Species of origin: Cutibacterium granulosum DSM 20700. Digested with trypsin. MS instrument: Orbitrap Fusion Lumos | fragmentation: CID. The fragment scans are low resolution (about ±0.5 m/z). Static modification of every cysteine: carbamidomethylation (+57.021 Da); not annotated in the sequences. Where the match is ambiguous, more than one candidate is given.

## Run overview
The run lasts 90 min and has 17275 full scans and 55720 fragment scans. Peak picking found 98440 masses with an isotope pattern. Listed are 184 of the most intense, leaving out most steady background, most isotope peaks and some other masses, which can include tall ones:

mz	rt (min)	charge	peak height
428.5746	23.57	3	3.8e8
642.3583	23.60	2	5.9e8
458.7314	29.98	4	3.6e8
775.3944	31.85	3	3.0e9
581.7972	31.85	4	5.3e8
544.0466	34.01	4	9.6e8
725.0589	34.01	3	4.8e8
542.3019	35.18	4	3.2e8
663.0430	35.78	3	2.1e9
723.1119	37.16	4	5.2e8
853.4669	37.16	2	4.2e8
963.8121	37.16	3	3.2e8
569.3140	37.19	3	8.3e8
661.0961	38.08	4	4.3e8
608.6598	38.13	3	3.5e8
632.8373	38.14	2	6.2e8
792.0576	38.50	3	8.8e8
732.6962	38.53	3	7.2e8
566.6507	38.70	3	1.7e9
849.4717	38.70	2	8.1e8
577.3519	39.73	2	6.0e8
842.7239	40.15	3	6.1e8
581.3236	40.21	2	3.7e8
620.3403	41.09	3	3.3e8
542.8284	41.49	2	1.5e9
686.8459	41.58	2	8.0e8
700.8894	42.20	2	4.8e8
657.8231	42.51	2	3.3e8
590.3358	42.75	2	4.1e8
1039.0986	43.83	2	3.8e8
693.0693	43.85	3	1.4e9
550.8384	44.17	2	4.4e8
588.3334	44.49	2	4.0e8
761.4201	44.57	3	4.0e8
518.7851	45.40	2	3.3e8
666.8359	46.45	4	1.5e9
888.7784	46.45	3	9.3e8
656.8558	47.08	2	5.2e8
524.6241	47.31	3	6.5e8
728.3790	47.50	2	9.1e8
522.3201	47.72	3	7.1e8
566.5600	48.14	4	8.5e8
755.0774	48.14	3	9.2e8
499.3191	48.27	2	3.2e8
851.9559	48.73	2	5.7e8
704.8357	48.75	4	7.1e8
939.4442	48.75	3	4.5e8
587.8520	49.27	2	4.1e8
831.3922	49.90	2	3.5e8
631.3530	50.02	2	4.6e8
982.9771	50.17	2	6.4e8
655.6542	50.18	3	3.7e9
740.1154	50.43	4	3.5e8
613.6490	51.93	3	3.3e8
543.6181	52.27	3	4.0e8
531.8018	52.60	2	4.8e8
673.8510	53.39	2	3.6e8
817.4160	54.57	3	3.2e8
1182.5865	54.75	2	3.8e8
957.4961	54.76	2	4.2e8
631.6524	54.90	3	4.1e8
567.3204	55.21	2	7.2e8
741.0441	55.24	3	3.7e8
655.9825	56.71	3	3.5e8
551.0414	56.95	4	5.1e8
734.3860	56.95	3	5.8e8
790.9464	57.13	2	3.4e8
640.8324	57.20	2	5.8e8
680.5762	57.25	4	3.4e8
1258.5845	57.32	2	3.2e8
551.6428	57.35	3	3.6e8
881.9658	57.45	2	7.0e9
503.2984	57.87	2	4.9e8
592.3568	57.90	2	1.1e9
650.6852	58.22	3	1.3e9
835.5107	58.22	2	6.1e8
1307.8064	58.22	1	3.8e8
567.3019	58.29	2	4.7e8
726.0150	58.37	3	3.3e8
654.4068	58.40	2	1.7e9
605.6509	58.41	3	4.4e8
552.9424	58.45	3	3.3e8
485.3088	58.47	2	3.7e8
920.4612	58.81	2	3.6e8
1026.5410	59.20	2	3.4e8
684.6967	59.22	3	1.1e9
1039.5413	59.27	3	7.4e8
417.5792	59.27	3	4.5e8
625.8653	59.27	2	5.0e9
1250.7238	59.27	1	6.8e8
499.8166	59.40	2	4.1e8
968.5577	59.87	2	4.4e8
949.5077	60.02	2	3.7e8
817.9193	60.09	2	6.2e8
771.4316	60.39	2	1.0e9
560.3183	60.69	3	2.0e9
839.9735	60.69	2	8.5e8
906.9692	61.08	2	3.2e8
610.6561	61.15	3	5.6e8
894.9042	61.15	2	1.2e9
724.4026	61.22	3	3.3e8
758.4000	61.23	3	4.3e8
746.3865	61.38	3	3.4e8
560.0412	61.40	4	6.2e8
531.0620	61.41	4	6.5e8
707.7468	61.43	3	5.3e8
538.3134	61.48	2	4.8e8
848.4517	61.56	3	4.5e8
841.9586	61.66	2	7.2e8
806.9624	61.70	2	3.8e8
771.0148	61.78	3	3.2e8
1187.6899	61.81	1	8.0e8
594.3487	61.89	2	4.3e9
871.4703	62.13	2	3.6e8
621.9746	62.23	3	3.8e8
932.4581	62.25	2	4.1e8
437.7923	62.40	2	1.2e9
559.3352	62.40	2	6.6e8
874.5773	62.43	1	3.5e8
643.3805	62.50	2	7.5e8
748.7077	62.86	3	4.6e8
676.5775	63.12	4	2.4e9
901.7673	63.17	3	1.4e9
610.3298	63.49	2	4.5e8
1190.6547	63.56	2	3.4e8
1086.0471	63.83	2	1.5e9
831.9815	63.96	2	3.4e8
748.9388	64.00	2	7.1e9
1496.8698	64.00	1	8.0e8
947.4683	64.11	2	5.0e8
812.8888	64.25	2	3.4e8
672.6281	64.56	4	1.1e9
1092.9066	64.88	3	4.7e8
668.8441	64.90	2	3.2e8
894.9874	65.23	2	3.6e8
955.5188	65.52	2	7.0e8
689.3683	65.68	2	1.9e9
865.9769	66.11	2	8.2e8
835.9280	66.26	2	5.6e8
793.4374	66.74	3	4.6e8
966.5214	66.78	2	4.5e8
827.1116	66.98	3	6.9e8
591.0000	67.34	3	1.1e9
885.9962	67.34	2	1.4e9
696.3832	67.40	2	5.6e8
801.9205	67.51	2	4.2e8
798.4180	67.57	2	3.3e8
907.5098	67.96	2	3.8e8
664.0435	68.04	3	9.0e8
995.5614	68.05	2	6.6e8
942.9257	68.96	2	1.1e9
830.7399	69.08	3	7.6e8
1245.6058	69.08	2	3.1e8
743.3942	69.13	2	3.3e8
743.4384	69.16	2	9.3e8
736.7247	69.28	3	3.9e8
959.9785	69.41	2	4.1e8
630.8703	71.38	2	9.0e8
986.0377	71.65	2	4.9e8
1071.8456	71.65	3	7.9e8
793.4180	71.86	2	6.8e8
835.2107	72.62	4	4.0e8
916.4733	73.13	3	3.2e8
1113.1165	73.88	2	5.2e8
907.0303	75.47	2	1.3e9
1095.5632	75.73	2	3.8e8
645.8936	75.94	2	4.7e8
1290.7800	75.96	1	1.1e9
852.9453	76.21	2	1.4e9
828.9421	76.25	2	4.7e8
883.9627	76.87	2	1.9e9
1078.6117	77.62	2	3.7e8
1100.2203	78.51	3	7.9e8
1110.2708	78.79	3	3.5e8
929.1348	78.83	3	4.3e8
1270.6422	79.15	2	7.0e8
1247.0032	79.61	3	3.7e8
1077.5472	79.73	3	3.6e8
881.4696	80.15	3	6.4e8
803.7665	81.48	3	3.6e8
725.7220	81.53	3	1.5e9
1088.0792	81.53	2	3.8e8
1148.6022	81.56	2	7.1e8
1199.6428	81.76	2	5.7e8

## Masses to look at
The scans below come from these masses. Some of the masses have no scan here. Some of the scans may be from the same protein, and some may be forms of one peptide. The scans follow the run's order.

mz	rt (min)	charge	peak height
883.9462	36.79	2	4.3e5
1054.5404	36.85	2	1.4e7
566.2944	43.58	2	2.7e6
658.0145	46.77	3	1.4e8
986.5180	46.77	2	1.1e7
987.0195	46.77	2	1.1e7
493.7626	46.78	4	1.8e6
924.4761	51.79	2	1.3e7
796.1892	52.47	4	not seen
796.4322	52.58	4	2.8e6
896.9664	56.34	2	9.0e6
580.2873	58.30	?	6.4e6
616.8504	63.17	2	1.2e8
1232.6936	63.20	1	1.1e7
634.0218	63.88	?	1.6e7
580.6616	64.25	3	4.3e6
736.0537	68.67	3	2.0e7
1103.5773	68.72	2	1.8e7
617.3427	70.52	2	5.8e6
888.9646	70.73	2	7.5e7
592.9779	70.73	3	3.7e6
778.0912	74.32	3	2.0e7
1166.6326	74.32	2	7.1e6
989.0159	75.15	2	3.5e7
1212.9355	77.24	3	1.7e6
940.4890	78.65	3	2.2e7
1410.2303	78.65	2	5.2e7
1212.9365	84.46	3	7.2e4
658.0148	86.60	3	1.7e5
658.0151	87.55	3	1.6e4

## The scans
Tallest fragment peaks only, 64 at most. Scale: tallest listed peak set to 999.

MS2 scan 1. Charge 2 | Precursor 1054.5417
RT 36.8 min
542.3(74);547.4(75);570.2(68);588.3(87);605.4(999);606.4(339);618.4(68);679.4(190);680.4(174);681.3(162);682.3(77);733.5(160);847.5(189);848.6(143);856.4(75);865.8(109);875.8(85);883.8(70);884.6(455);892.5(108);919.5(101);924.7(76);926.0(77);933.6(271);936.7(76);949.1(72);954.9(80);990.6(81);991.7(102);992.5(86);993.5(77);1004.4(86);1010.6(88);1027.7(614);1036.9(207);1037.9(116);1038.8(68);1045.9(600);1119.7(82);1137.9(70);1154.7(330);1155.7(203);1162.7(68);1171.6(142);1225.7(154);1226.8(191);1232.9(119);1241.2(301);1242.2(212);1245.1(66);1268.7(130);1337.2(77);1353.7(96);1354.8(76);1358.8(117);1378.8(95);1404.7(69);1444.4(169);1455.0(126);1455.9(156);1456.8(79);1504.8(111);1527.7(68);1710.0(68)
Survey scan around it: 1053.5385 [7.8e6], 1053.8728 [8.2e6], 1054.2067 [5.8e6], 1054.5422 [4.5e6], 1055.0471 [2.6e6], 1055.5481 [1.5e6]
What each peak is: 605.4 -> y5+ | 733.5 -> y6+ | 847.5 -> y7+ | 1010.6 -> y8+ | 1154.7 -> y10+ | 1225.7 -> y11+ | 1353.7 -> y12+ | 1710.0 -> y16+ | 933.6 -> y18++ | 588.3 -> y5-NH3+ | 924.7 -> y18-H2O++ | 1358.8 -> b14-NH3+ | 1045.9 -> precursor-H2O++ | 606.4 -> y5+ 13C | 1155.7 -> y10+ 13C | 1354.8 -> y12+ 13C
Top candidate: ELVGPSATQAGSYNKPGYLR - near certain

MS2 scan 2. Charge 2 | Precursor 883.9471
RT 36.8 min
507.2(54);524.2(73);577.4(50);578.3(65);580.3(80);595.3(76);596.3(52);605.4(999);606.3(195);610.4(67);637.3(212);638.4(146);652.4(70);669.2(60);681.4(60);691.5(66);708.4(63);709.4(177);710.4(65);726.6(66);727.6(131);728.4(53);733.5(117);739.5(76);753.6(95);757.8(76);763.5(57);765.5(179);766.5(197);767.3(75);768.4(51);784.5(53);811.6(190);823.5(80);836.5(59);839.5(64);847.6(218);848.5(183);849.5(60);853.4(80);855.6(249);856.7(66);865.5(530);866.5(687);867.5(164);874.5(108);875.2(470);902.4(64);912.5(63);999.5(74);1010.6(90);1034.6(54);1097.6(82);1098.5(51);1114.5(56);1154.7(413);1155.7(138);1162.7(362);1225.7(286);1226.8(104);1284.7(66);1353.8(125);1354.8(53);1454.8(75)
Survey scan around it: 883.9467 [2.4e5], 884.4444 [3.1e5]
Compared with scan 1, this peptide measures about 341.19 Da lighter. Shared peaks include that scan's y5+, y6+, y7+, y8+, y10+, y11+ and y12+. Moved by the same mass, divided by the ion's charge: that scan's y18++ to 763.5 (y14++ here).
What each peak is: 605.4 -> y5+ | 733.5 -> y6+ | 847.6 -> y7+ | 1010.6 -> y8+ | 1097.6 -> y9+ | 1154.7 -> y10+ | 1225.7 -> y11+ | 1353.8 -> y12+ | 1454.8 -> y13+ | 763.5 -> y14++ | 855.6 -> y16++ | 1034.6 -> b11+ | 1162.7 -> b12+ | 524.2 -> b6-H2O+ | 595.3 -> b7-H2O+ | 652.4 -> b8-H2O+ | 739.5 -> b9-H2O+ | 902.4 -> b10-H2O+ | 875.2 -> precursor-H2O++ | 606.3 -> y5+ 13C | 1098.5 -> y9+ 13C | 1155.7 -> y10+ 13C | 1226.8 -> y11+ 13C | 1354.8 -> y12+ 13C
Top candidate: GPSATQAGSYNKPGYLR - near certain

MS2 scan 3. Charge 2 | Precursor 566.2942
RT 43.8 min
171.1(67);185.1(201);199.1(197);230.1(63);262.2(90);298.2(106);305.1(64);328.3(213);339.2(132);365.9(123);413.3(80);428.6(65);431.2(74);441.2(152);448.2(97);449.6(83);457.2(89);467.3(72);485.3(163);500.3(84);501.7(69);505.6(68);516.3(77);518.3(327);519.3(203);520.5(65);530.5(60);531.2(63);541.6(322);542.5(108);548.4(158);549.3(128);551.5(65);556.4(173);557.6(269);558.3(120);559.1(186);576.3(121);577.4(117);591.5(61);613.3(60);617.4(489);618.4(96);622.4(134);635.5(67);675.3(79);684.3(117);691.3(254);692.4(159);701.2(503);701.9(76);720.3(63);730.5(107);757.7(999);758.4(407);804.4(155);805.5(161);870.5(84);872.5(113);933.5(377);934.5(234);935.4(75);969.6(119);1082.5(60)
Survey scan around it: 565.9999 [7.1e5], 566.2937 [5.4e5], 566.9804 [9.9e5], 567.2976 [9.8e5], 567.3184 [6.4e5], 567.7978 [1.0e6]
What each peak is: 262.2 -> y2+ | 448.2 -> y3+ | 576.3 -> y5+ | 691.3 -> y6+ | 804.4 -> y7+ | 933.5 -> y8+ | 467.3 -> y8++ | 199.1 -> b2+ | 328.3 -> b3+ | 441.2 -> b4+ | 556.4 -> b5+ | 613.3 -> b6+ | 684.3 -> b7+ | 870.5 -> b8+ | 431.2 -> y3-NH3+ | 171.1 -> a2+ | 413.3 -> a4+ | 557.6 -> precursor-H2O++ | 934.5 -> y8+ 13C
Top candidate: VVELN[Deamidated]GAWSR - near certain

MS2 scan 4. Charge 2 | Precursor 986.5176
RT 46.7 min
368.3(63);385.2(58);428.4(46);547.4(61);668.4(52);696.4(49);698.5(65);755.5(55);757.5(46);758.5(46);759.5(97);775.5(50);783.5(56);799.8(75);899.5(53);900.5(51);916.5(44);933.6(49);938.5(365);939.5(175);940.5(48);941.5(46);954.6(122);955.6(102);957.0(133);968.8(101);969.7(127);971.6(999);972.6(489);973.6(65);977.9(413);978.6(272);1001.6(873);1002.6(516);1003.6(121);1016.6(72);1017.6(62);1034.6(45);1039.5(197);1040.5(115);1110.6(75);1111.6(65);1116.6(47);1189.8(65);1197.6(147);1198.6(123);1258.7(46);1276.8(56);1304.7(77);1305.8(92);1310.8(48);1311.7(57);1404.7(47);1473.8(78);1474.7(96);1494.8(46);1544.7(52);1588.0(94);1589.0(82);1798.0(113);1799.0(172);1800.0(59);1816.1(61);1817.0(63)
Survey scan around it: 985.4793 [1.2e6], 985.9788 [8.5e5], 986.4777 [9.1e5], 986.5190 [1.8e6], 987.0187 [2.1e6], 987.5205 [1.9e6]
What each peak is: 696.4 -> y6+ | 783.5 -> y7+ | 1001.6 -> y9+ | 1116.6 -> y10+ | 1304.7 -> y12+ | 1588.0 -> y15+ | 1816.1 -> y17+ | 385.2 -> b3+ | 668.4 -> b6+ | 755.5 -> b7+ | 971.6 -> b9+ | 1189.8 -> b11+ | 1276.8 -> b12+ | 1798.0 -> b17+ | 1799.0 -> y17-NH3+ | 368.3 -> b3-NH3+ | 954.6 -> b9-NH3+ | 1258.7 -> b12-H2O+ | 977.9 -> precursor-H2O++ | 972.6 -> b9+ 13C | 1002.6 -> y9+ 13C | 1589.0 -> y15+ 13C | 1800.0 -> y17-NH3+ 13C | 1817.0 -> y17+ 13C
Top candidate: RVEALVSTDAFSHLAAER - near certain

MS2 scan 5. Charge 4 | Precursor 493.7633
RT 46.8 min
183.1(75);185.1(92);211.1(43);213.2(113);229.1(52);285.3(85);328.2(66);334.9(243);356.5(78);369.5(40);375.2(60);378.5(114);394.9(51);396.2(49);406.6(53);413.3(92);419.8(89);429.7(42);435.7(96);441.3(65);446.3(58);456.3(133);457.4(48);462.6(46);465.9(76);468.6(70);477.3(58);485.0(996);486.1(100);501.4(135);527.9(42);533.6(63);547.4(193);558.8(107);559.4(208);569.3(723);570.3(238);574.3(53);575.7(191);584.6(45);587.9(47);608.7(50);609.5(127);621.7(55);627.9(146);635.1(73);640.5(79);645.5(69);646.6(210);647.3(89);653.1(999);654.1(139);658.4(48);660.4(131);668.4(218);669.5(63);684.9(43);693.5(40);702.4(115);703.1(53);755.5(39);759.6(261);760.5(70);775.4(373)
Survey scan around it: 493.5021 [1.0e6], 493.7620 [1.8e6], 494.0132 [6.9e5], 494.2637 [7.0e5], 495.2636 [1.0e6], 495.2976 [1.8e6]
What each peak is: 375.2 -> y3+ | 446.3 -> y4+ | 559.4 -> y5+ | 501.4 -> y9++ | 558.8 -> y10++ | 609.5 -> y11++ | 653.1 -> y12++ | 435.7 -> y12+++ | 702.4 -> y13++ | 456.3 -> b4+ | 569.3 -> b5+ | 285.3 -> b5++ | 668.4 -> b6+ | 755.5 -> b7+ | 378.5 -> b7++ | 334.9 -> b6++ or y9+++ | 457.4 -> b4+ 13C | 570.3 -> b5+ 13C | 669.5 -> b6+ 13C
Top candidate: RVEALVSTDAFSHLAAER - near certain

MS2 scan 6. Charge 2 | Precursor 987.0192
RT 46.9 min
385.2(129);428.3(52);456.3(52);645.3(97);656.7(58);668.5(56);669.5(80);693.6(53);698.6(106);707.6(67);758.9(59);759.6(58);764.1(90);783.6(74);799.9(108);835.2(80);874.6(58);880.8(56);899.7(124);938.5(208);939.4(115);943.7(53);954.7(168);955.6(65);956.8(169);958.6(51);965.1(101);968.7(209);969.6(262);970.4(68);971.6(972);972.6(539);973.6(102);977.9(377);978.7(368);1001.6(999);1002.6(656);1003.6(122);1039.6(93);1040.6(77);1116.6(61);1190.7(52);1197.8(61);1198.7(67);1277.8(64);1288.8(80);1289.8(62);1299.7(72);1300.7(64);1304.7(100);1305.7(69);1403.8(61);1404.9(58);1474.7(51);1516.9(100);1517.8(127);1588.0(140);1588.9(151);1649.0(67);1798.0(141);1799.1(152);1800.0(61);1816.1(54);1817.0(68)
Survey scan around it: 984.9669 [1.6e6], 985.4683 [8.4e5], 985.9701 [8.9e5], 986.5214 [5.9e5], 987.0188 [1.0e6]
What each peak is: 783.6 -> y7+ | 1001.6 -> y9+ | 1116.6 -> y10+ | 1304.7 -> y12+ | 1403.8 -> y13+ | 1516.9 -> y14+ | 1588.0 -> y15+ | 1816.1 -> y17+ | 385.2 -> b3+ | 456.3 -> b4+ | 668.5 -> b6+ | 971.6 -> b9+ | 707.6 -> b13++ | 764.1 -> b14++ | 1798.0 -> b17+ | 954.7 -> b9-NH3+ | 943.7 -> a9+ | 899.7 -> b17++ or y17-H2O++ | 977.9 -> precursor-H2O++ | 955.6 -> b9-NH3+ 13C | 972.6 -> b9+ 13C | 1002.6 -> y9+ 13C | 1305.7 -> y12+ 13C | 1404.9 -> y13+ 13C | 1588.9 -> y15+ 13C | 1799.1 -> b17+ 13C | 1817.0 -> y17+ 13C
Top candidate: RVEALVSTDAFSHLAAER via the M+1 peak - near certain

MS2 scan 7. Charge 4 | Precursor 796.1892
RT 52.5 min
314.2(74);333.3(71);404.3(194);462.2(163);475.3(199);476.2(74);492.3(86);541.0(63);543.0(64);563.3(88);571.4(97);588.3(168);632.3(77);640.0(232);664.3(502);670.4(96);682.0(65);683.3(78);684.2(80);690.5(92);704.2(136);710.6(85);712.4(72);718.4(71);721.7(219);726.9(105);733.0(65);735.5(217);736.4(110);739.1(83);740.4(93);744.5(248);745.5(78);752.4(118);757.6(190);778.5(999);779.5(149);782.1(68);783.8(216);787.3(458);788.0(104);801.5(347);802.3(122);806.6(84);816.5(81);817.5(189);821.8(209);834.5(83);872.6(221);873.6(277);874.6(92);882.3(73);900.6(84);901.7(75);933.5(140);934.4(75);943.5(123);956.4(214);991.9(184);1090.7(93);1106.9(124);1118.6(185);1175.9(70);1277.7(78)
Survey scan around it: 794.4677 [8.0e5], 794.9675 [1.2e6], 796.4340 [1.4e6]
What each peak is: 333.3 -> y3+ | 462.2 -> y4+ | 563.3 -> y5+ | 664.3 -> y6+ | 735.5 -> y7+ | 834.5 -> y8+ | 882.3 -> y17++ | 682.0 -> b13++ | 710.6 -> b14++ | 739.1 -> b15++ | 783.8 -> b23+++ | 718.4 -> y7-NH3+ | 816.5 -> y8-H2O+ or b24+++ | 1118.6 -> b22++ or b11-H2O+ | 736.4 -> y7+ 13C
Top candidate: SKVAERPAVVVLIGGTDDKPAMIVATTESAR - very likely

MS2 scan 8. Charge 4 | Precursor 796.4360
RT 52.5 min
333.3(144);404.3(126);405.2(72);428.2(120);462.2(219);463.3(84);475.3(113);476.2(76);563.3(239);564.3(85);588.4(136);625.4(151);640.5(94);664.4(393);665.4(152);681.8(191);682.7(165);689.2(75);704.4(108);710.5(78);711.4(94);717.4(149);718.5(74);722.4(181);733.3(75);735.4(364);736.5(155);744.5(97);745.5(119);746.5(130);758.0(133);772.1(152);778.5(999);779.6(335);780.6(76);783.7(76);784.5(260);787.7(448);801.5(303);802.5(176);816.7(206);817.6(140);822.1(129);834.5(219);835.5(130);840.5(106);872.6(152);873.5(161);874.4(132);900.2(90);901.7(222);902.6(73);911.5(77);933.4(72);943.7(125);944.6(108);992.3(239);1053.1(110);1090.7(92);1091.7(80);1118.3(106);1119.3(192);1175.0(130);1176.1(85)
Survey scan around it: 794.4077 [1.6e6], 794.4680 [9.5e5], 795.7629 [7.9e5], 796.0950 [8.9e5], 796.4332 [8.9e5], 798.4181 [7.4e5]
What each peak is: 333.3 -> y3+ | 462.2 -> y4+ | 563.3 -> y5+ | 664.4 -> y6+ | 735.4 -> y7+ | 834.5 -> y8+ | 625.4 -> b12++ | 710.5 -> b14++ | 1118.3 -> b22++ | 1175.0 -> b23++ | 783.7 -> b23+++ | 717.4 -> y7-H2O+ | 463.3 -> y4+ 13C | 564.3 -> y5+ 13C | 665.4 -> y6+ 13C | 718.5 -> y7-H2O+ 13C | 736.5 -> y7+ 13C | 835.5 -> y8+ 13C
Top candidate: SKVAERPAVVVLIGGTDDKPAMIVATTESAR via the M+1 peak - toss-up or SKVAER[Deamidated]PAVVVLIGGTDDKPAMIVATTESAR - long shot

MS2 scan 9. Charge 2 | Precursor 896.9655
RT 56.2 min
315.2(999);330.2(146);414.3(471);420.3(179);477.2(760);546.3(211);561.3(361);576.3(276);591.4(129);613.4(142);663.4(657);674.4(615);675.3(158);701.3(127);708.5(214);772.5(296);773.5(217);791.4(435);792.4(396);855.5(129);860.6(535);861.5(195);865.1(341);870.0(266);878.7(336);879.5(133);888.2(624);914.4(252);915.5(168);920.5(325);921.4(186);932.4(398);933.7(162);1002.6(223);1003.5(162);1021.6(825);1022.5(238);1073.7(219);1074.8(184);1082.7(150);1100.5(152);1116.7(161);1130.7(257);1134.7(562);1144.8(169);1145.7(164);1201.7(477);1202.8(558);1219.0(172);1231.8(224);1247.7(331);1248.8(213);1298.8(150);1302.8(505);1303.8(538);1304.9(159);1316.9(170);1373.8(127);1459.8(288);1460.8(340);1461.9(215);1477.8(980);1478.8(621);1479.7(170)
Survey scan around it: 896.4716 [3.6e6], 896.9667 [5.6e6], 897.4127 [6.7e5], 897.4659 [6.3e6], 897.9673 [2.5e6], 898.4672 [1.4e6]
What each peak is: 420.3 -> y4+ | 477.2 -> y5+ | 576.3 -> y6+ | 663.4 -> y7+ | 791.4 -> y8+ | 920.5 -> y9+ | 1021.6 -> y10+ | 1134.7 -> y11+ | 1247.7 -> y12+ | 546.3 -> b5+ | 772.5 -> b7+ | 1002.6 -> b9+ | 1130.7 -> b10+ | 1316.9 -> b12+ | 1373.8 -> b13+ | 1460.8 -> b14+ | 1116.7 -> y11-H2O+ | 855.5 -> b8-H2O+ | 1298.8 -> b12-H2O+ | 888.2 -> precursor-H2O++ | 921.4 -> y9+ 13C | 1022.5 -> y10+ 13C | 1248.8 -> y12+ 13C | 1461.9 -> b14+ 13C
Top candidate: IGM[Oxidation]LDLLTEQSVGSGTR - very likely

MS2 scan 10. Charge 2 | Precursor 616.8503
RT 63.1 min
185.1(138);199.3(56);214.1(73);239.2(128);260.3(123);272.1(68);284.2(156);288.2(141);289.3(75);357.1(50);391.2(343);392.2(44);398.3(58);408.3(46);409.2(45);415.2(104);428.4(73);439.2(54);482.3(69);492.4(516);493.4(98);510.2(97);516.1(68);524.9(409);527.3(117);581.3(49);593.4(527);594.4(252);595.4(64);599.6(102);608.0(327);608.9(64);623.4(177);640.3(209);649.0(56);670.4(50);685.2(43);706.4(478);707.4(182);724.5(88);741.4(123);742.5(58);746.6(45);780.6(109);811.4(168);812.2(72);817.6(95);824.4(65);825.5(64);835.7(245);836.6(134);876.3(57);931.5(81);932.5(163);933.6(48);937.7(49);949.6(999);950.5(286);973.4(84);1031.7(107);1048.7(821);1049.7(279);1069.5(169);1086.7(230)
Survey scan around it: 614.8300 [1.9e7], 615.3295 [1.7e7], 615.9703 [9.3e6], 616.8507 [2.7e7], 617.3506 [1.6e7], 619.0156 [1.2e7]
What each peak is: 260.3 -> y2+ | 391.2 -> y3+ | 492.4 -> y4+ | 593.4 -> y5+ | 706.4 -> y6+ | 835.7 -> y7+ | 949.6 -> y8+ | 1048.7 -> y9+ | 524.9 -> y9++ | 581.3 -> y10++ | 185.1 -> b2+ | 284.2 -> b3+ | 398.3 -> b4+ | 527.3 -> b5+ | 640.3 -> b6+ | 741.4 -> b7+ | 973.4 -> b9+ | 1086.7 -> b10+ | 817.6 -> y7-H2O+ | 931.5 -> y8-H2O+ | 932.5 -> y8-NH3+ | 1031.7 -> y9-NH3+ | 510.2 -> b5-NH3+ | 623.4 -> b6-NH3+ | 724.5 -> b7-NH3+ | 824.4 -> b8-H2O+ | 1069.5 -> b10-NH3+ | 608.0 -> precursor-H2O++ | 392.2 -> y3+ 13C | 493.4 -> y4+ 13C | 594.4 -> y5+ 13C | 707.4 -> y6+ 13C | 742.5 -> b7+ 13C | 836.6 -> y7+ 13C | 933.6 -> y8-NH3+ 13C | 950.5 -> y8+ 13C | 1049.7 -> y9+ 13C
Top candidate: ALVNELTTMLK - near certain

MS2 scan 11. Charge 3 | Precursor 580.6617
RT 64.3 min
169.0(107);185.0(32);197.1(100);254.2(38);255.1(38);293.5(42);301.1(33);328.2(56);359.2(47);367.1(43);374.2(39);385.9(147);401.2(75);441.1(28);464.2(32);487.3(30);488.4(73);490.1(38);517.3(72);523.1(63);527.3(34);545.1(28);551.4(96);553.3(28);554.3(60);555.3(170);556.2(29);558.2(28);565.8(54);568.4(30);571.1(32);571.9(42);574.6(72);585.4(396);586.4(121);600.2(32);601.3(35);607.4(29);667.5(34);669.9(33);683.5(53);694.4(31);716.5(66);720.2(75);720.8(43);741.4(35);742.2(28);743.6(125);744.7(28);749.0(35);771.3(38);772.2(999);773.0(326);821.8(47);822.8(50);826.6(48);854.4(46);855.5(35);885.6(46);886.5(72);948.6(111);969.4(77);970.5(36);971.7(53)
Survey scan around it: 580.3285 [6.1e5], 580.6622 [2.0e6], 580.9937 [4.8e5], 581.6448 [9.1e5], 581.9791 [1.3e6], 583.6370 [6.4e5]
What each peak is: no ion series assigned
Top candidate: unknown

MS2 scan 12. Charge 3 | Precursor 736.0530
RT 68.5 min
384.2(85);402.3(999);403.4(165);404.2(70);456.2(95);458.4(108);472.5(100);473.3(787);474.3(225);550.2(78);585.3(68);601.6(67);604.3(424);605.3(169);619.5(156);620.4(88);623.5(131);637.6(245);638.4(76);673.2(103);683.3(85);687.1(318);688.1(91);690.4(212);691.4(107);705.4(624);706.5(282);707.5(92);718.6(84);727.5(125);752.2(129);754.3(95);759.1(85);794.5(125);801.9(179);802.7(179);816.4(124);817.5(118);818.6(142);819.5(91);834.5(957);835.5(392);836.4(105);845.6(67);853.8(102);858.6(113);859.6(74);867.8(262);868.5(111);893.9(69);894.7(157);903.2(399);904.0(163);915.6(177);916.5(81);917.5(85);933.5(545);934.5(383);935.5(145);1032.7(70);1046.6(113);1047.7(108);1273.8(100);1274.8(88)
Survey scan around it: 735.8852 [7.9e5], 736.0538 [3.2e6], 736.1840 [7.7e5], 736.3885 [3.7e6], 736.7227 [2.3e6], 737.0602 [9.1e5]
What each peak is: 402.3 -> y4+ | 473.3 -> y5+ | 604.3 -> y6+ | 705.4 -> y7+ | 834.5 -> y8+ | 933.5 -> y9+ | 1046.6 -> y10+ | 759.1 -> y14++ | 794.5 -> y15++ | 619.5 -> b5+ | 690.4 -> b6+ | 818.6 -> b7+ | 917.5 -> b8+ | 1032.7 -> b9+ | 1273.8 -> b11+ | 637.6 -> b11++ | 687.1 -> b12++ | 801.9 -> b14++ | 903.2 -> b16++ | 384.2 -> y4-H2O+ | 456.2 -> y5-NH3+ | 816.4 -> y8-H2O+ | 858.6 -> b15-H2O++ | 893.9 -> b16-H2O++ | 867.8 -> b15++ or y16++ | 915.6 -> y17-H2O++ or y9-H2O+ | 403.4 -> y4+ 13C | 474.3 -> y5+ 13C | 605.3 -> y6+ 13C | 691.4 -> b6+ 13C | 706.5 -> y7+ 13C | 819.5 -> b7+ 13C | 835.5 -> y8+ 13C | 934.5 -> y9+ 13C | 1274.8 -> b11+ 13C
Top candidate: TKELFAQVDQIVETMAPTGK - near certain

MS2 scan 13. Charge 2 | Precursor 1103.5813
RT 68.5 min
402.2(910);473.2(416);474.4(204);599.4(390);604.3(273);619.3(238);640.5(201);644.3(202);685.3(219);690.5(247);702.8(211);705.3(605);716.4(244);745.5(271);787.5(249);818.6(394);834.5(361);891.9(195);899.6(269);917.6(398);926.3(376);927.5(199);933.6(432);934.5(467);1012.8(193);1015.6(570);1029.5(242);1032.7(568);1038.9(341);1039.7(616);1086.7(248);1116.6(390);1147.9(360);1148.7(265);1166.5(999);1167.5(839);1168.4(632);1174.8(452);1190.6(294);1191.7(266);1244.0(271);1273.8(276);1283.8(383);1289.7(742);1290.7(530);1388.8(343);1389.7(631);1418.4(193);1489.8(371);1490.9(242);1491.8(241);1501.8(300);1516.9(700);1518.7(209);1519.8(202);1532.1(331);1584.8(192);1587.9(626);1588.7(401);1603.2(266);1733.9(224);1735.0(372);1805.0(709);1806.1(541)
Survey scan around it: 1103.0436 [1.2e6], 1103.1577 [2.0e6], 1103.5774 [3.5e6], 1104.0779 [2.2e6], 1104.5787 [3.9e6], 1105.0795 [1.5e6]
Same neutral mass as scan 12, at another charge and at about the same time. Shared peaks include that scan's b8+, b9+, b11+, y4+, y5+, y6+, y8+ and y9+.
What each peak is: 402.2 -> y4+ | 473.2 -> y5+ | 604.3 -> y6+ | 834.5 -> y8+ | 933.6 -> y9+ | 1174.8 -> y11+ | 1289.7 -> y12+ | 1388.8 -> y13+ | 1516.9 -> y14+ | 1587.9 -> y15+ | 1735.0 -> y16+ | 619.3 -> b5+ | 690.5 -> b6+ | 818.6 -> b7+ | 917.6 -> b8+ | 1032.7 -> b9+ | 1273.8 -> b11+ | 1501.8 -> b13+ | 1733.9 -> b15+ | 1805.0 -> b16+ | 899.6 -> b8-H2O+ | 1015.6 -> b9-NH3+ | 1290.7 -> y12+ 13C | 1588.7 -> y15+ 13C | 1806.1 -> b16+ 13C
Top candidate: TKELFAQVDQIVETMAPTGK - near certain

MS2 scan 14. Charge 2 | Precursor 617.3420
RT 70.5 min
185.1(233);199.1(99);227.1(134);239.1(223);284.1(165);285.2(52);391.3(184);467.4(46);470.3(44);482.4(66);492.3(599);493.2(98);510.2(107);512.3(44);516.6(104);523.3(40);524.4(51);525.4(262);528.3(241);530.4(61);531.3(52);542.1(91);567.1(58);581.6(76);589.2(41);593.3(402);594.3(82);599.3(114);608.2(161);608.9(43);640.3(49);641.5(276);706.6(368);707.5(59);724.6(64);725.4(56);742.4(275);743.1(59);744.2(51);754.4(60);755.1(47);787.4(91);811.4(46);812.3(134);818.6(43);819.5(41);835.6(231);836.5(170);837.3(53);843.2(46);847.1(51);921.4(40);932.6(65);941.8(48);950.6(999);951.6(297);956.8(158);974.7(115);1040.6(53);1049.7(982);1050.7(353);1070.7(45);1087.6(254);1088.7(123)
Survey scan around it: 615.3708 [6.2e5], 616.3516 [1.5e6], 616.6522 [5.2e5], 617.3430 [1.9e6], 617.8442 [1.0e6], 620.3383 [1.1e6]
Against scan 10, this peptide measures about 0.98 Da heavier. Recurring here: that scan's b2+, b3+, y3+, y4+, y5+, y6+, y7+ and y9++.
What each peak is: 391.3 -> y3+ | 492.3 -> y4+ | 593.3 -> y5+ | 706.6 -> y6+ | 835.6 -> y7+ | 950.6 -> y8+ | 1049.7 -> y9+ | 525.4 -> y9++ | 185.1 -> b2+ | 284.1 -> b3+ | 528.3 -> b5+ | 641.5 -> b6+ | 742.4 -> b7+ | 974.7 -> b9+ | 1087.6 -> b10+ | 932.6 -> y8-H2O+ | 1070.7 -> b10-NH3+ | 608.2 -> precursor-H2O++ | 493.2 -> y4+ 13C | 594.3 -> y5+ 13C | 707.5 -> y6+ 13C | 951.6 -> y8+ 13C | 1050.7 -> y9+ 13C | 1088.7 -> b10+ 13C
Top candidate: ALVN[Deamidated]ELTTMLK - very likely

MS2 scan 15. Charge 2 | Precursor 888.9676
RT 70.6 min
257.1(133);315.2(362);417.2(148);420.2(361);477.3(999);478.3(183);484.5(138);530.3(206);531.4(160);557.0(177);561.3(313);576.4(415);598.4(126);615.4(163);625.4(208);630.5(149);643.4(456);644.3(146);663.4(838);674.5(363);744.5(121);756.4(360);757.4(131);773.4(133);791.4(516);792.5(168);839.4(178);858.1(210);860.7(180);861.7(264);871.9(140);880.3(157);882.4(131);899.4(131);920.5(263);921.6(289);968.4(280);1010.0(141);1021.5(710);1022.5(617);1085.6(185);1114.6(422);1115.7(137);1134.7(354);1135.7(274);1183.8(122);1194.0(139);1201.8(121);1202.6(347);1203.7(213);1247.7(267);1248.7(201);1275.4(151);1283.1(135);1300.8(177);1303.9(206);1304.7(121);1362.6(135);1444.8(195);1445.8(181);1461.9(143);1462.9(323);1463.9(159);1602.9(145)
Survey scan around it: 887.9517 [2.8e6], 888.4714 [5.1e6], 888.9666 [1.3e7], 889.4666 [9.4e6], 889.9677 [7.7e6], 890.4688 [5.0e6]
Against scan 9, the neutral mass is about 16.00 Da lighter. The peaks in common include scan 9's y5+, y6+, y7+, y8+, y9+, y10+, y11+ and y12+. Moved by the same mass: that scan's b5+ to 530.3, b7+ to 756.4, b10+ to 1114.6, b12+ to 1300.8, b14+ to 1444.8.
What each peak is: 420.2 -> y4+ | 477.3 -> y5+ | 576.4 -> y6+ | 663.4 -> y7+ | 791.4 -> y8+ | 920.5 -> y9+ | 1021.5 -> y10+ | 1134.7 -> y11+ | 1247.7 -> y12+ | 1362.6 -> y13+ | 530.3 -> b5+ | 643.4 -> b6+ | 756.4 -> b7+ | 1114.6 -> b10+ | 1201.8 -> b11+ | 1300.8 -> b12+ | 1444.8 -> b14+ | 1602.9 -> b16+ | 315.2 -> y3-H2O+ | 773.4 -> y8-H2O+ | 625.4 -> b6-H2O+ | 839.4 -> b8-H2O+ | 615.4 -> a6+ or y12-H2O++ | 880.3 -> precursor-H2O++ | 478.3 -> y5+ 13C | 644.3 -> b6+ 13C | 757.4 -> b7+ 13C | 792.5 -> y8+ 13C | 1115.7 -> b10+ 13C | 1135.7 -> y11+ 13C | 1248.7 -> y12+ 13C | 1445.8 -> b14+ 13C
Top candidate: IGMLDLLTEQSVGSGTR - near certain

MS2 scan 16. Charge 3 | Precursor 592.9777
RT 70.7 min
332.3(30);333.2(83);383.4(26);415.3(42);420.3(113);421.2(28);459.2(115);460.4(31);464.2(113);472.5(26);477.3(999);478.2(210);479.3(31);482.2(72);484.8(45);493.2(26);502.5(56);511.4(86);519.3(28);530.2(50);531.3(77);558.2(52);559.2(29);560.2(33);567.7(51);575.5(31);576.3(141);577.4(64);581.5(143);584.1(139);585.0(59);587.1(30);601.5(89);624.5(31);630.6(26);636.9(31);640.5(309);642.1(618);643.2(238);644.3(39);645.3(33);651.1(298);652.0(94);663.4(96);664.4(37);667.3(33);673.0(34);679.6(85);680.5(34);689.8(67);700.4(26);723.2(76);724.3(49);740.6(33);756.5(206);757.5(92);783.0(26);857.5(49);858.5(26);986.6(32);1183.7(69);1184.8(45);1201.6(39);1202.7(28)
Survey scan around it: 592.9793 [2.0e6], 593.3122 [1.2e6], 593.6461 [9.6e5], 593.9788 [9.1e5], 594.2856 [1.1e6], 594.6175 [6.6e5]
The same neutral mass as scan 15, at another charge and at about the same time. Recurring here: scan 15's b5+, b7+, b11+, y4+, y5+, y6+ and y7+.
What each peak is: 333.2 -> y3+ | 420.3 -> y4+ | 477.3 -> y5+ | 576.3 -> y6+ | 663.4 -> y7+ | 511.4 -> y10++ | 624.5 -> y12++ | 415.3 -> b4+ | 530.2 -> b5+ | 756.5 -> b7+ | 857.5 -> b8+ | 986.6 -> b9+ | 1201.6 -> b11+ | 601.5 -> b11++ | 651.1 -> b12++ | 679.6 -> b13++ | 459.2 -> y5-H2O+ | 642.1 -> b12-H2O++ | 421.2 -> y4+ 13C | 460.4 -> y5-H2O+ 13C | 478.2 -> y5+ 13C | 577.4 -> y6+ 13C | 664.4 -> y7+ 13C | 757.5 -> b7+ 13C | 858.5 -> b8+ 13C | 1202.7 -> b11+ 13C
Top candidate: IGMLDLLTEQSVGSGTR - near certain

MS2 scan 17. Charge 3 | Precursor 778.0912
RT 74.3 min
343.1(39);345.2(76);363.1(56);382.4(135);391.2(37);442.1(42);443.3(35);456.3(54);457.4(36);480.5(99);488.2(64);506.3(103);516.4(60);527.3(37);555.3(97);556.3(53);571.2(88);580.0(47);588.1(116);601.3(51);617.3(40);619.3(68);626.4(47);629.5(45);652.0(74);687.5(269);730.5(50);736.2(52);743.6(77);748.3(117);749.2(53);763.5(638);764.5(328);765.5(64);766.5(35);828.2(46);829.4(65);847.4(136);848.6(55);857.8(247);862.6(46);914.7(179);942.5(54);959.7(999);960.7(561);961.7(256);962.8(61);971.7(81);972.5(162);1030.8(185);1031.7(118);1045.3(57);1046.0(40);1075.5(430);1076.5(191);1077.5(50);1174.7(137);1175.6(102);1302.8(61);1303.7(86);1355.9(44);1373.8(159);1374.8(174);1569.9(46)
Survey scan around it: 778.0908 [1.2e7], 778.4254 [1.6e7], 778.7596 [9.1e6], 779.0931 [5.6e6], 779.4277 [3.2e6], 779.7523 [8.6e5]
What each peak is: 763.5 -> y7+ | 382.4 -> y7++ | 959.7 -> y9+ | 480.5 -> y9++ | 1030.8 -> y10+ | 580.0 -> y11++ | 629.5 -> y12++ | 743.6 -> y14++ | 857.8 -> y16++ | 971.7 -> y18++ | 1045.3 -> y19++ | 391.2 -> b4+ | 506.3 -> b5+ | 619.3 -> b6+ | 748.3 -> b7+ | 847.4 -> b8+ | 1075.5 -> b10+ | 1174.7 -> b11+ | 588.1 -> b11++ | 1302.8 -> b12+ | 652.0 -> b12++ | 1373.8 -> b13+ | 1569.9 -> b15+ | 488.2 -> b5-H2O+ | 601.3 -> b6-H2O+ | 829.4 -> b8-H2O+ | 942.5 -> b9-H2O+ | 749.2 -> b7+ 13C | 764.5 -> y7+ 13C | 960.7 -> y9+ 13C | 1031.7 -> y10+ 13C | 1076.5 -> b10+ 13C | 1175.6 -> b11+ 13C
Top candidate: AN[Deamidated]GFDLEVLDVQAPVPGLIVHK - very likely

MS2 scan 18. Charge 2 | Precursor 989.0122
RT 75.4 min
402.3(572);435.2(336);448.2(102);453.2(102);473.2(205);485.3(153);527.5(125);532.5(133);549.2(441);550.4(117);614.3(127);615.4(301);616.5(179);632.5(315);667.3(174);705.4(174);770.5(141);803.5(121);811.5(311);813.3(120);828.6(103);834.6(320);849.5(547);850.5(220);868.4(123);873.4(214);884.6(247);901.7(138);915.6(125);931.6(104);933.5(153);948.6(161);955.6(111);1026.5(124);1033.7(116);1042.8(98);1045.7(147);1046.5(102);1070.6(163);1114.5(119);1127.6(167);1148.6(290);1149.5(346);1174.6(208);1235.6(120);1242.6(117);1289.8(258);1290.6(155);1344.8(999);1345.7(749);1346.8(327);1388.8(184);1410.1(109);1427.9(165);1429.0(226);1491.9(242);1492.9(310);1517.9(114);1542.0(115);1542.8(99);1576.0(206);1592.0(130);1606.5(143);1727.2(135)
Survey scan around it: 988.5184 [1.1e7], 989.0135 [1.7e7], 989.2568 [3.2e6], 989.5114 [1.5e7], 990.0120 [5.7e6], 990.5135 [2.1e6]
Compared with scan 12, the neutral mass is about 229.13 Da lighter. Recurring here: scan 12's y4+, y5+, y7+, y8+ and y9+. Shifted by that mass: that scan's b9+ to 803.5 (b7+ here).
What each peak is: 402.3 -> y4+ | 473.2 -> y5+ | 705.4 -> y7+ | 834.6 -> y8+ | 933.5 -> y9+ | 1174.6 -> y11+ | 1289.8 -> y12+ | 1388.8 -> y13+ | 803.5 -> b7+ | 931.6 -> b8+ | 1576.0 -> b14+ | 1026.5 -> b9-H2O+ | 1290.6 -> y12+ 13C
Top candidate: ELFAQVDQIVETMAPTGK - very likely or DLAANFPVSLVNSVNPYR via the M+1 peak - long shot

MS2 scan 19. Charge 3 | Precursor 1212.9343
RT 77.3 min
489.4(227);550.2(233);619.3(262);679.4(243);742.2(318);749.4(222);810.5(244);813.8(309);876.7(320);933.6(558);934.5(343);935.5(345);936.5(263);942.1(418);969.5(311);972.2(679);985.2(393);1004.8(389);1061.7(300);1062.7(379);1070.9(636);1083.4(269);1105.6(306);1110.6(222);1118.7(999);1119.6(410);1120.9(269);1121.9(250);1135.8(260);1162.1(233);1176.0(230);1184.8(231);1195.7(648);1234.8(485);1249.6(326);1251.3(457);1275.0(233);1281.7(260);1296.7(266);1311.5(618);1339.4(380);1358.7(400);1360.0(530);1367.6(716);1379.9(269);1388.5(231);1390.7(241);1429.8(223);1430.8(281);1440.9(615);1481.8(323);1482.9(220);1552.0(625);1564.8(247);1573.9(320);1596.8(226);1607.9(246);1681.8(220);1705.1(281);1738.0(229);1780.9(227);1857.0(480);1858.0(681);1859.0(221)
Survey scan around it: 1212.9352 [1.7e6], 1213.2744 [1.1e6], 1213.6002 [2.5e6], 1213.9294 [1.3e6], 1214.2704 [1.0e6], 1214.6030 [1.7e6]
What each peak is: 876.7 -> y8+ | 1061.7 -> y10+ | 1118.7 -> y11+ | 1249.6 -> y12+ | 1857.0 -> y17+ | 1135.8 -> y21++ | 1296.7 -> b13+ | 1552.0 -> b16+ | 1780.9 -> b18+ | 1251.3 -> b24-H2O++ | 1429.8 -> b28-H2O++ | 1119.6 -> y11+ 13C | 1858.0 -> y17+ 13C
Top candidate: SVLHATAGSMVEIALAQTPFYAEMGGQDSDTGIIR - very likely

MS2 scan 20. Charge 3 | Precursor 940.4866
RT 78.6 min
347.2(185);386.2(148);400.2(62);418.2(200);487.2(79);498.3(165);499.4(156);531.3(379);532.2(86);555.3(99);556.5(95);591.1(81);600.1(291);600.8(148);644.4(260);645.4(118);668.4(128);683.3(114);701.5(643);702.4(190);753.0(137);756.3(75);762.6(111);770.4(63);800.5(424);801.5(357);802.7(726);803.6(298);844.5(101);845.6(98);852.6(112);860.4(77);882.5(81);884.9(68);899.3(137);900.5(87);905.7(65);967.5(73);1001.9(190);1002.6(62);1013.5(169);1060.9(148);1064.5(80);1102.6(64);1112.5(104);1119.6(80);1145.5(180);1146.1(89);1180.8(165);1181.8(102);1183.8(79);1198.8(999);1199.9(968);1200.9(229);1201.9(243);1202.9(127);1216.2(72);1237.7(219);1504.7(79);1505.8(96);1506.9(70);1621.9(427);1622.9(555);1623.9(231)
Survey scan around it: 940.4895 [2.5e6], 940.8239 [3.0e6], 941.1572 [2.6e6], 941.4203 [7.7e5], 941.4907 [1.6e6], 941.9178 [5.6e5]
What each peak is: 347.2 -> y3+ | 418.2 -> y4+ | 531.3 -> y5+ | 644.4 -> y6+ | 701.5 -> y7+ | 800.5 -> y8+ | 1198.8 -> y12+ | 600.1 -> y12++ | 756.3 -> y15++ | 386.2 -> b4+ | 487.2 -> b5+ | 844.5 -> b8+ | 1064.5 -> b10+ | 1621.9 -> b15+ | 1145.5 -> b22++ | 1201.9 -> b23++ | 400.2 -> y4-H2O+ | 882.5 -> y9-NH3+ | 1504.7 -> b14-H2O+ | 753.0 -> b14-H2O++ | 802.7 -> b15-H2O++ | 532.2 -> y5+ 13C | 645.4 -> y6+ 13C | 702.4 -> y7+ 13C
Top candidate: AQGETPFLGYDELTVPTTVVGIIADGR - near certain

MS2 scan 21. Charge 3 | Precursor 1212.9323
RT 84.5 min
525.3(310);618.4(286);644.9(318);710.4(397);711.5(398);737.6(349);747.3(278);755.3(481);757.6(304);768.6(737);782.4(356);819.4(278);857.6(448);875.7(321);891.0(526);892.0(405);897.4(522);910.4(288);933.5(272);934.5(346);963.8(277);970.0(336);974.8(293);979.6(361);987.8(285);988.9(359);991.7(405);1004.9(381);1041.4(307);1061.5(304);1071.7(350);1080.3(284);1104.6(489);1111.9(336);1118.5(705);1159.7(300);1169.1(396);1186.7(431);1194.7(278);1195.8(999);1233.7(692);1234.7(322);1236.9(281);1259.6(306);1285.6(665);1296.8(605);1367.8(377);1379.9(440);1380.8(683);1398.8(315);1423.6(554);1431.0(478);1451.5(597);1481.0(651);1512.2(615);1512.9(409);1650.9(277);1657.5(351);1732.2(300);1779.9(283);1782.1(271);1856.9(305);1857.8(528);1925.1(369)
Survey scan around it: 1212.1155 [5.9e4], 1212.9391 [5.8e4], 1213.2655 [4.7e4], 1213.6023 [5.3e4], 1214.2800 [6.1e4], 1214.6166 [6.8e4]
Same precursor as scan 19, but 7 min later. Shared peaks include scan 19's b13+, y10+, y11+ and y17+.
What each peak is: 1061.5 -> y10+ | 1118.5 -> y11+ | 1856.9 -> y17+ | 979.6 -> y18++ | 737.6 -> b8+ | 1296.8 -> b13+ | 1367.8 -> b14+ | 1481.0 -> b15+ | 891.0 -> b18++ | 1194.7 -> b23++ | 1732.2 -> b34++
Top candidate: SVLHATAGSMVEIALAQTPFYAEMGGQDSDTGIIR - very likely

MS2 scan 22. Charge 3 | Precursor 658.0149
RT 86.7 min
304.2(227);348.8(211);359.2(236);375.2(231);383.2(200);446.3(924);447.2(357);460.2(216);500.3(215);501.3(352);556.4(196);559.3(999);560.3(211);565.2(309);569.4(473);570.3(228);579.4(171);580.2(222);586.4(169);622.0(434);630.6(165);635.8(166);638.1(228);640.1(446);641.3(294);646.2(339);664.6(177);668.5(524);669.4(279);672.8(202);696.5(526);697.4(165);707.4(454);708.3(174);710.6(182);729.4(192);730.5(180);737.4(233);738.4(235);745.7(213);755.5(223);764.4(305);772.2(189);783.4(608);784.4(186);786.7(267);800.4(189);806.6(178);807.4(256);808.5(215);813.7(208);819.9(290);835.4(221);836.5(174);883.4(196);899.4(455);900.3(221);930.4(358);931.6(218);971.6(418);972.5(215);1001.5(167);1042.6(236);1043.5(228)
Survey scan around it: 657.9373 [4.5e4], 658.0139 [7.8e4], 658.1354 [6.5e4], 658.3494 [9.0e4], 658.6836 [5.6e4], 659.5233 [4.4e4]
The same neutral mass as scan 5, at another charge, but 40 min later. The peaks in common include scan 5's b5+, b6+, b7+, y3+, y4+, y5+ and y9++.
What each peak is: 304.2 -> y2+ | 375.2 -> y3+ | 446.3 -> y4+ | 559.3 -> y5+ | 696.5 -> y6+ | 348.8 -> y6++ | 783.4 -> y7+ | 930.4 -> y8+ | 1001.5 -> y9+ | 501.3 -> y9++ | 569.4 -> b5+ | 668.5 -> b6+ | 755.5 -> b7+ | 971.6 -> b9+ | 1042.6 -> b10+ | 707.4 -> b13++ | 764.4 -> b14++ | 899.4 -> b17++ | 447.2 -> y4+ 13C | 560.3 -> y5+ 13C | 570.3 -> b5+ 13C | 669.4 -> b6+ 13C | 697.4 -> y6+ 13C | 784.4 -> y7+ 13C | 931.6 -> y8+ 13C | 972.5 -> b9+ 13C
Top candidate: RVEALVSTDAFSHLAAER - near certain

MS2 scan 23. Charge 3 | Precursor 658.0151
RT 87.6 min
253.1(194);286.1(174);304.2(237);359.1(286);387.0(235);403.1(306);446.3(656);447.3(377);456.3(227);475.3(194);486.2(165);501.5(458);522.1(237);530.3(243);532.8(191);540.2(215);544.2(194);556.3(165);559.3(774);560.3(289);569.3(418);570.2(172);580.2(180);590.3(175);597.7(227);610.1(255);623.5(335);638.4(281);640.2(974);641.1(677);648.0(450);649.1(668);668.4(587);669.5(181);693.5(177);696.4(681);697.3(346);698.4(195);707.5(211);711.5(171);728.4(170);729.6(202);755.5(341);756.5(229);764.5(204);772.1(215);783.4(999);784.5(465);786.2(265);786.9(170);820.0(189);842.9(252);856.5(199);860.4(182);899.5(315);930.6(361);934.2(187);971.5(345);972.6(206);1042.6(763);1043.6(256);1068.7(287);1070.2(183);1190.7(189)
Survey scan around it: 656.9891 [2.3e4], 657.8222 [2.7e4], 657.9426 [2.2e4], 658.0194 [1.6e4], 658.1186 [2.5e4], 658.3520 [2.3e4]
Same precursor as scan 22. Recurring here: that scan's b17++, y2+, y4+, y5+, y6+, y7+, y8+ and y9++.
What each peak is: 304.2 -> y2+ | 446.3 -> y4+ | 559.3 -> y5+ | 696.4 -> y6+ | 783.4 -> y7+ | 930.6 -> y8+ | 501.5 -> y9++ | 530.3 -> y15+++ | 456.3 -> b4+ | 569.3 -> b5+ | 668.4 -> b6+ | 755.5 -> b7+ | 856.5 -> b8+ | 971.5 -> b9+ | 486.2 -> b9++ | 1042.6 -> b10+ | 522.1 -> b10++ | 707.5 -> b13++ | 899.5 -> b17++ | 560.3 -> y5+ 13C | 570.2 -> b5+ 13C | 669.5 -> b6+ 13C | 697.3 -> y6+ 13C | 784.5 -> y7+ 13C | 972.6 -> b9+ 13C | 1043.6 -> b10+ 13C
Top candidate: RVEALVSTDAFSHLAAER - near certain

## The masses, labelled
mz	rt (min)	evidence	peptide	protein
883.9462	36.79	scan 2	GPSATQAGSYNKPGYLR	alaS
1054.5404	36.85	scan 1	ELVGPSATQAGSYNKPGYLR	alaS
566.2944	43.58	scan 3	VVELN[Deamidated]GAWSR	alaS
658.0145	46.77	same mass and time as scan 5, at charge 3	RVEALVSTDAFSHLAAER	alaS
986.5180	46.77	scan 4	RVEALVSTDAFSHLAAER	alaS
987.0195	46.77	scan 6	RVEALVSTDAFSHLAAER via the M+1 peak	alaS
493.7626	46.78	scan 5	RVEALVSTDAFSHLAAER	alaS
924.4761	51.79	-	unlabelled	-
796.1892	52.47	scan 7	SKVAERPAVVVLIGGTDDKPAMIVATTESAR	alaS
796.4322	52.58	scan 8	SKVAERPAVVVLIGGTDDKPAMIVATTESAR via the M+1 peak (only a guess)	alaS, if the peptide is right
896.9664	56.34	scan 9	IGM[Oxidation]LDLLTEQSVGSGTR	alaS
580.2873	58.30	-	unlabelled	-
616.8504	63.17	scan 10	ALVNELTTMLK	alaS
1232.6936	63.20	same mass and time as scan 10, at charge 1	ALVNELTTMLK	alaS
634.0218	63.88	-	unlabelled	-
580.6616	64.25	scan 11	unlabelled	-
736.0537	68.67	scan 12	TKELFAQVDQIVETMAPTGK	alaS
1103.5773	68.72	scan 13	TKELFAQVDQIVETMAPTGK	alaS
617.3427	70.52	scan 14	ALVN[Deamidated]ELTTMLK	alaS
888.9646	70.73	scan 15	IGMLDLLTEQSVGSGTR	alaS
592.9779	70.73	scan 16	IGMLDLLTEQSVGSGTR	alaS
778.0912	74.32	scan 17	AN[Deamidated]GFDLEVLDVQAPVPGLIVHK	alaS
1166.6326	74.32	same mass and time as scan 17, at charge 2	AN[Deamidated]GFDLEVLDVQAPVPGLIVHK	alaS
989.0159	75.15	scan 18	ELFAQVDQIVETMAPTGK	alaS
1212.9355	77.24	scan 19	SVLHATAGSMVEIALAQTPFYAEMGGQDSDTGIIR	alaS
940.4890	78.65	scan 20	AQGETPFLGYDELTVPTTVVGIIADGR	alaS
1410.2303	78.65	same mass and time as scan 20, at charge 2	AQGETPFLGYDELTVPTTVVGIIADGR	alaS
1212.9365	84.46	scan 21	SVLHATAGSMVEIALAQTPFYAEMGGQDSDTGIIR	alaS
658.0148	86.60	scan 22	RVEALVSTDAFSHLAAER	alaS
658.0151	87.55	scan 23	RVEALVSTDAFSHLAAER	alaS

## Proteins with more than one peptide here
- Scans 1, 2, 3, 4, 5, 6, 7, 9, 10, 12, 13, 14, 15, 16, 17, 18, 19, 20, 21, 22 and 23: 12 peptides of Alanine--tRNA ligase (alaS, A0A9X5LU49). These scans cover residues 466-549, 590-609, 669-678, 692-737, 766-785 and 810-840 of its 892 residues. Scan 8 may belong here too.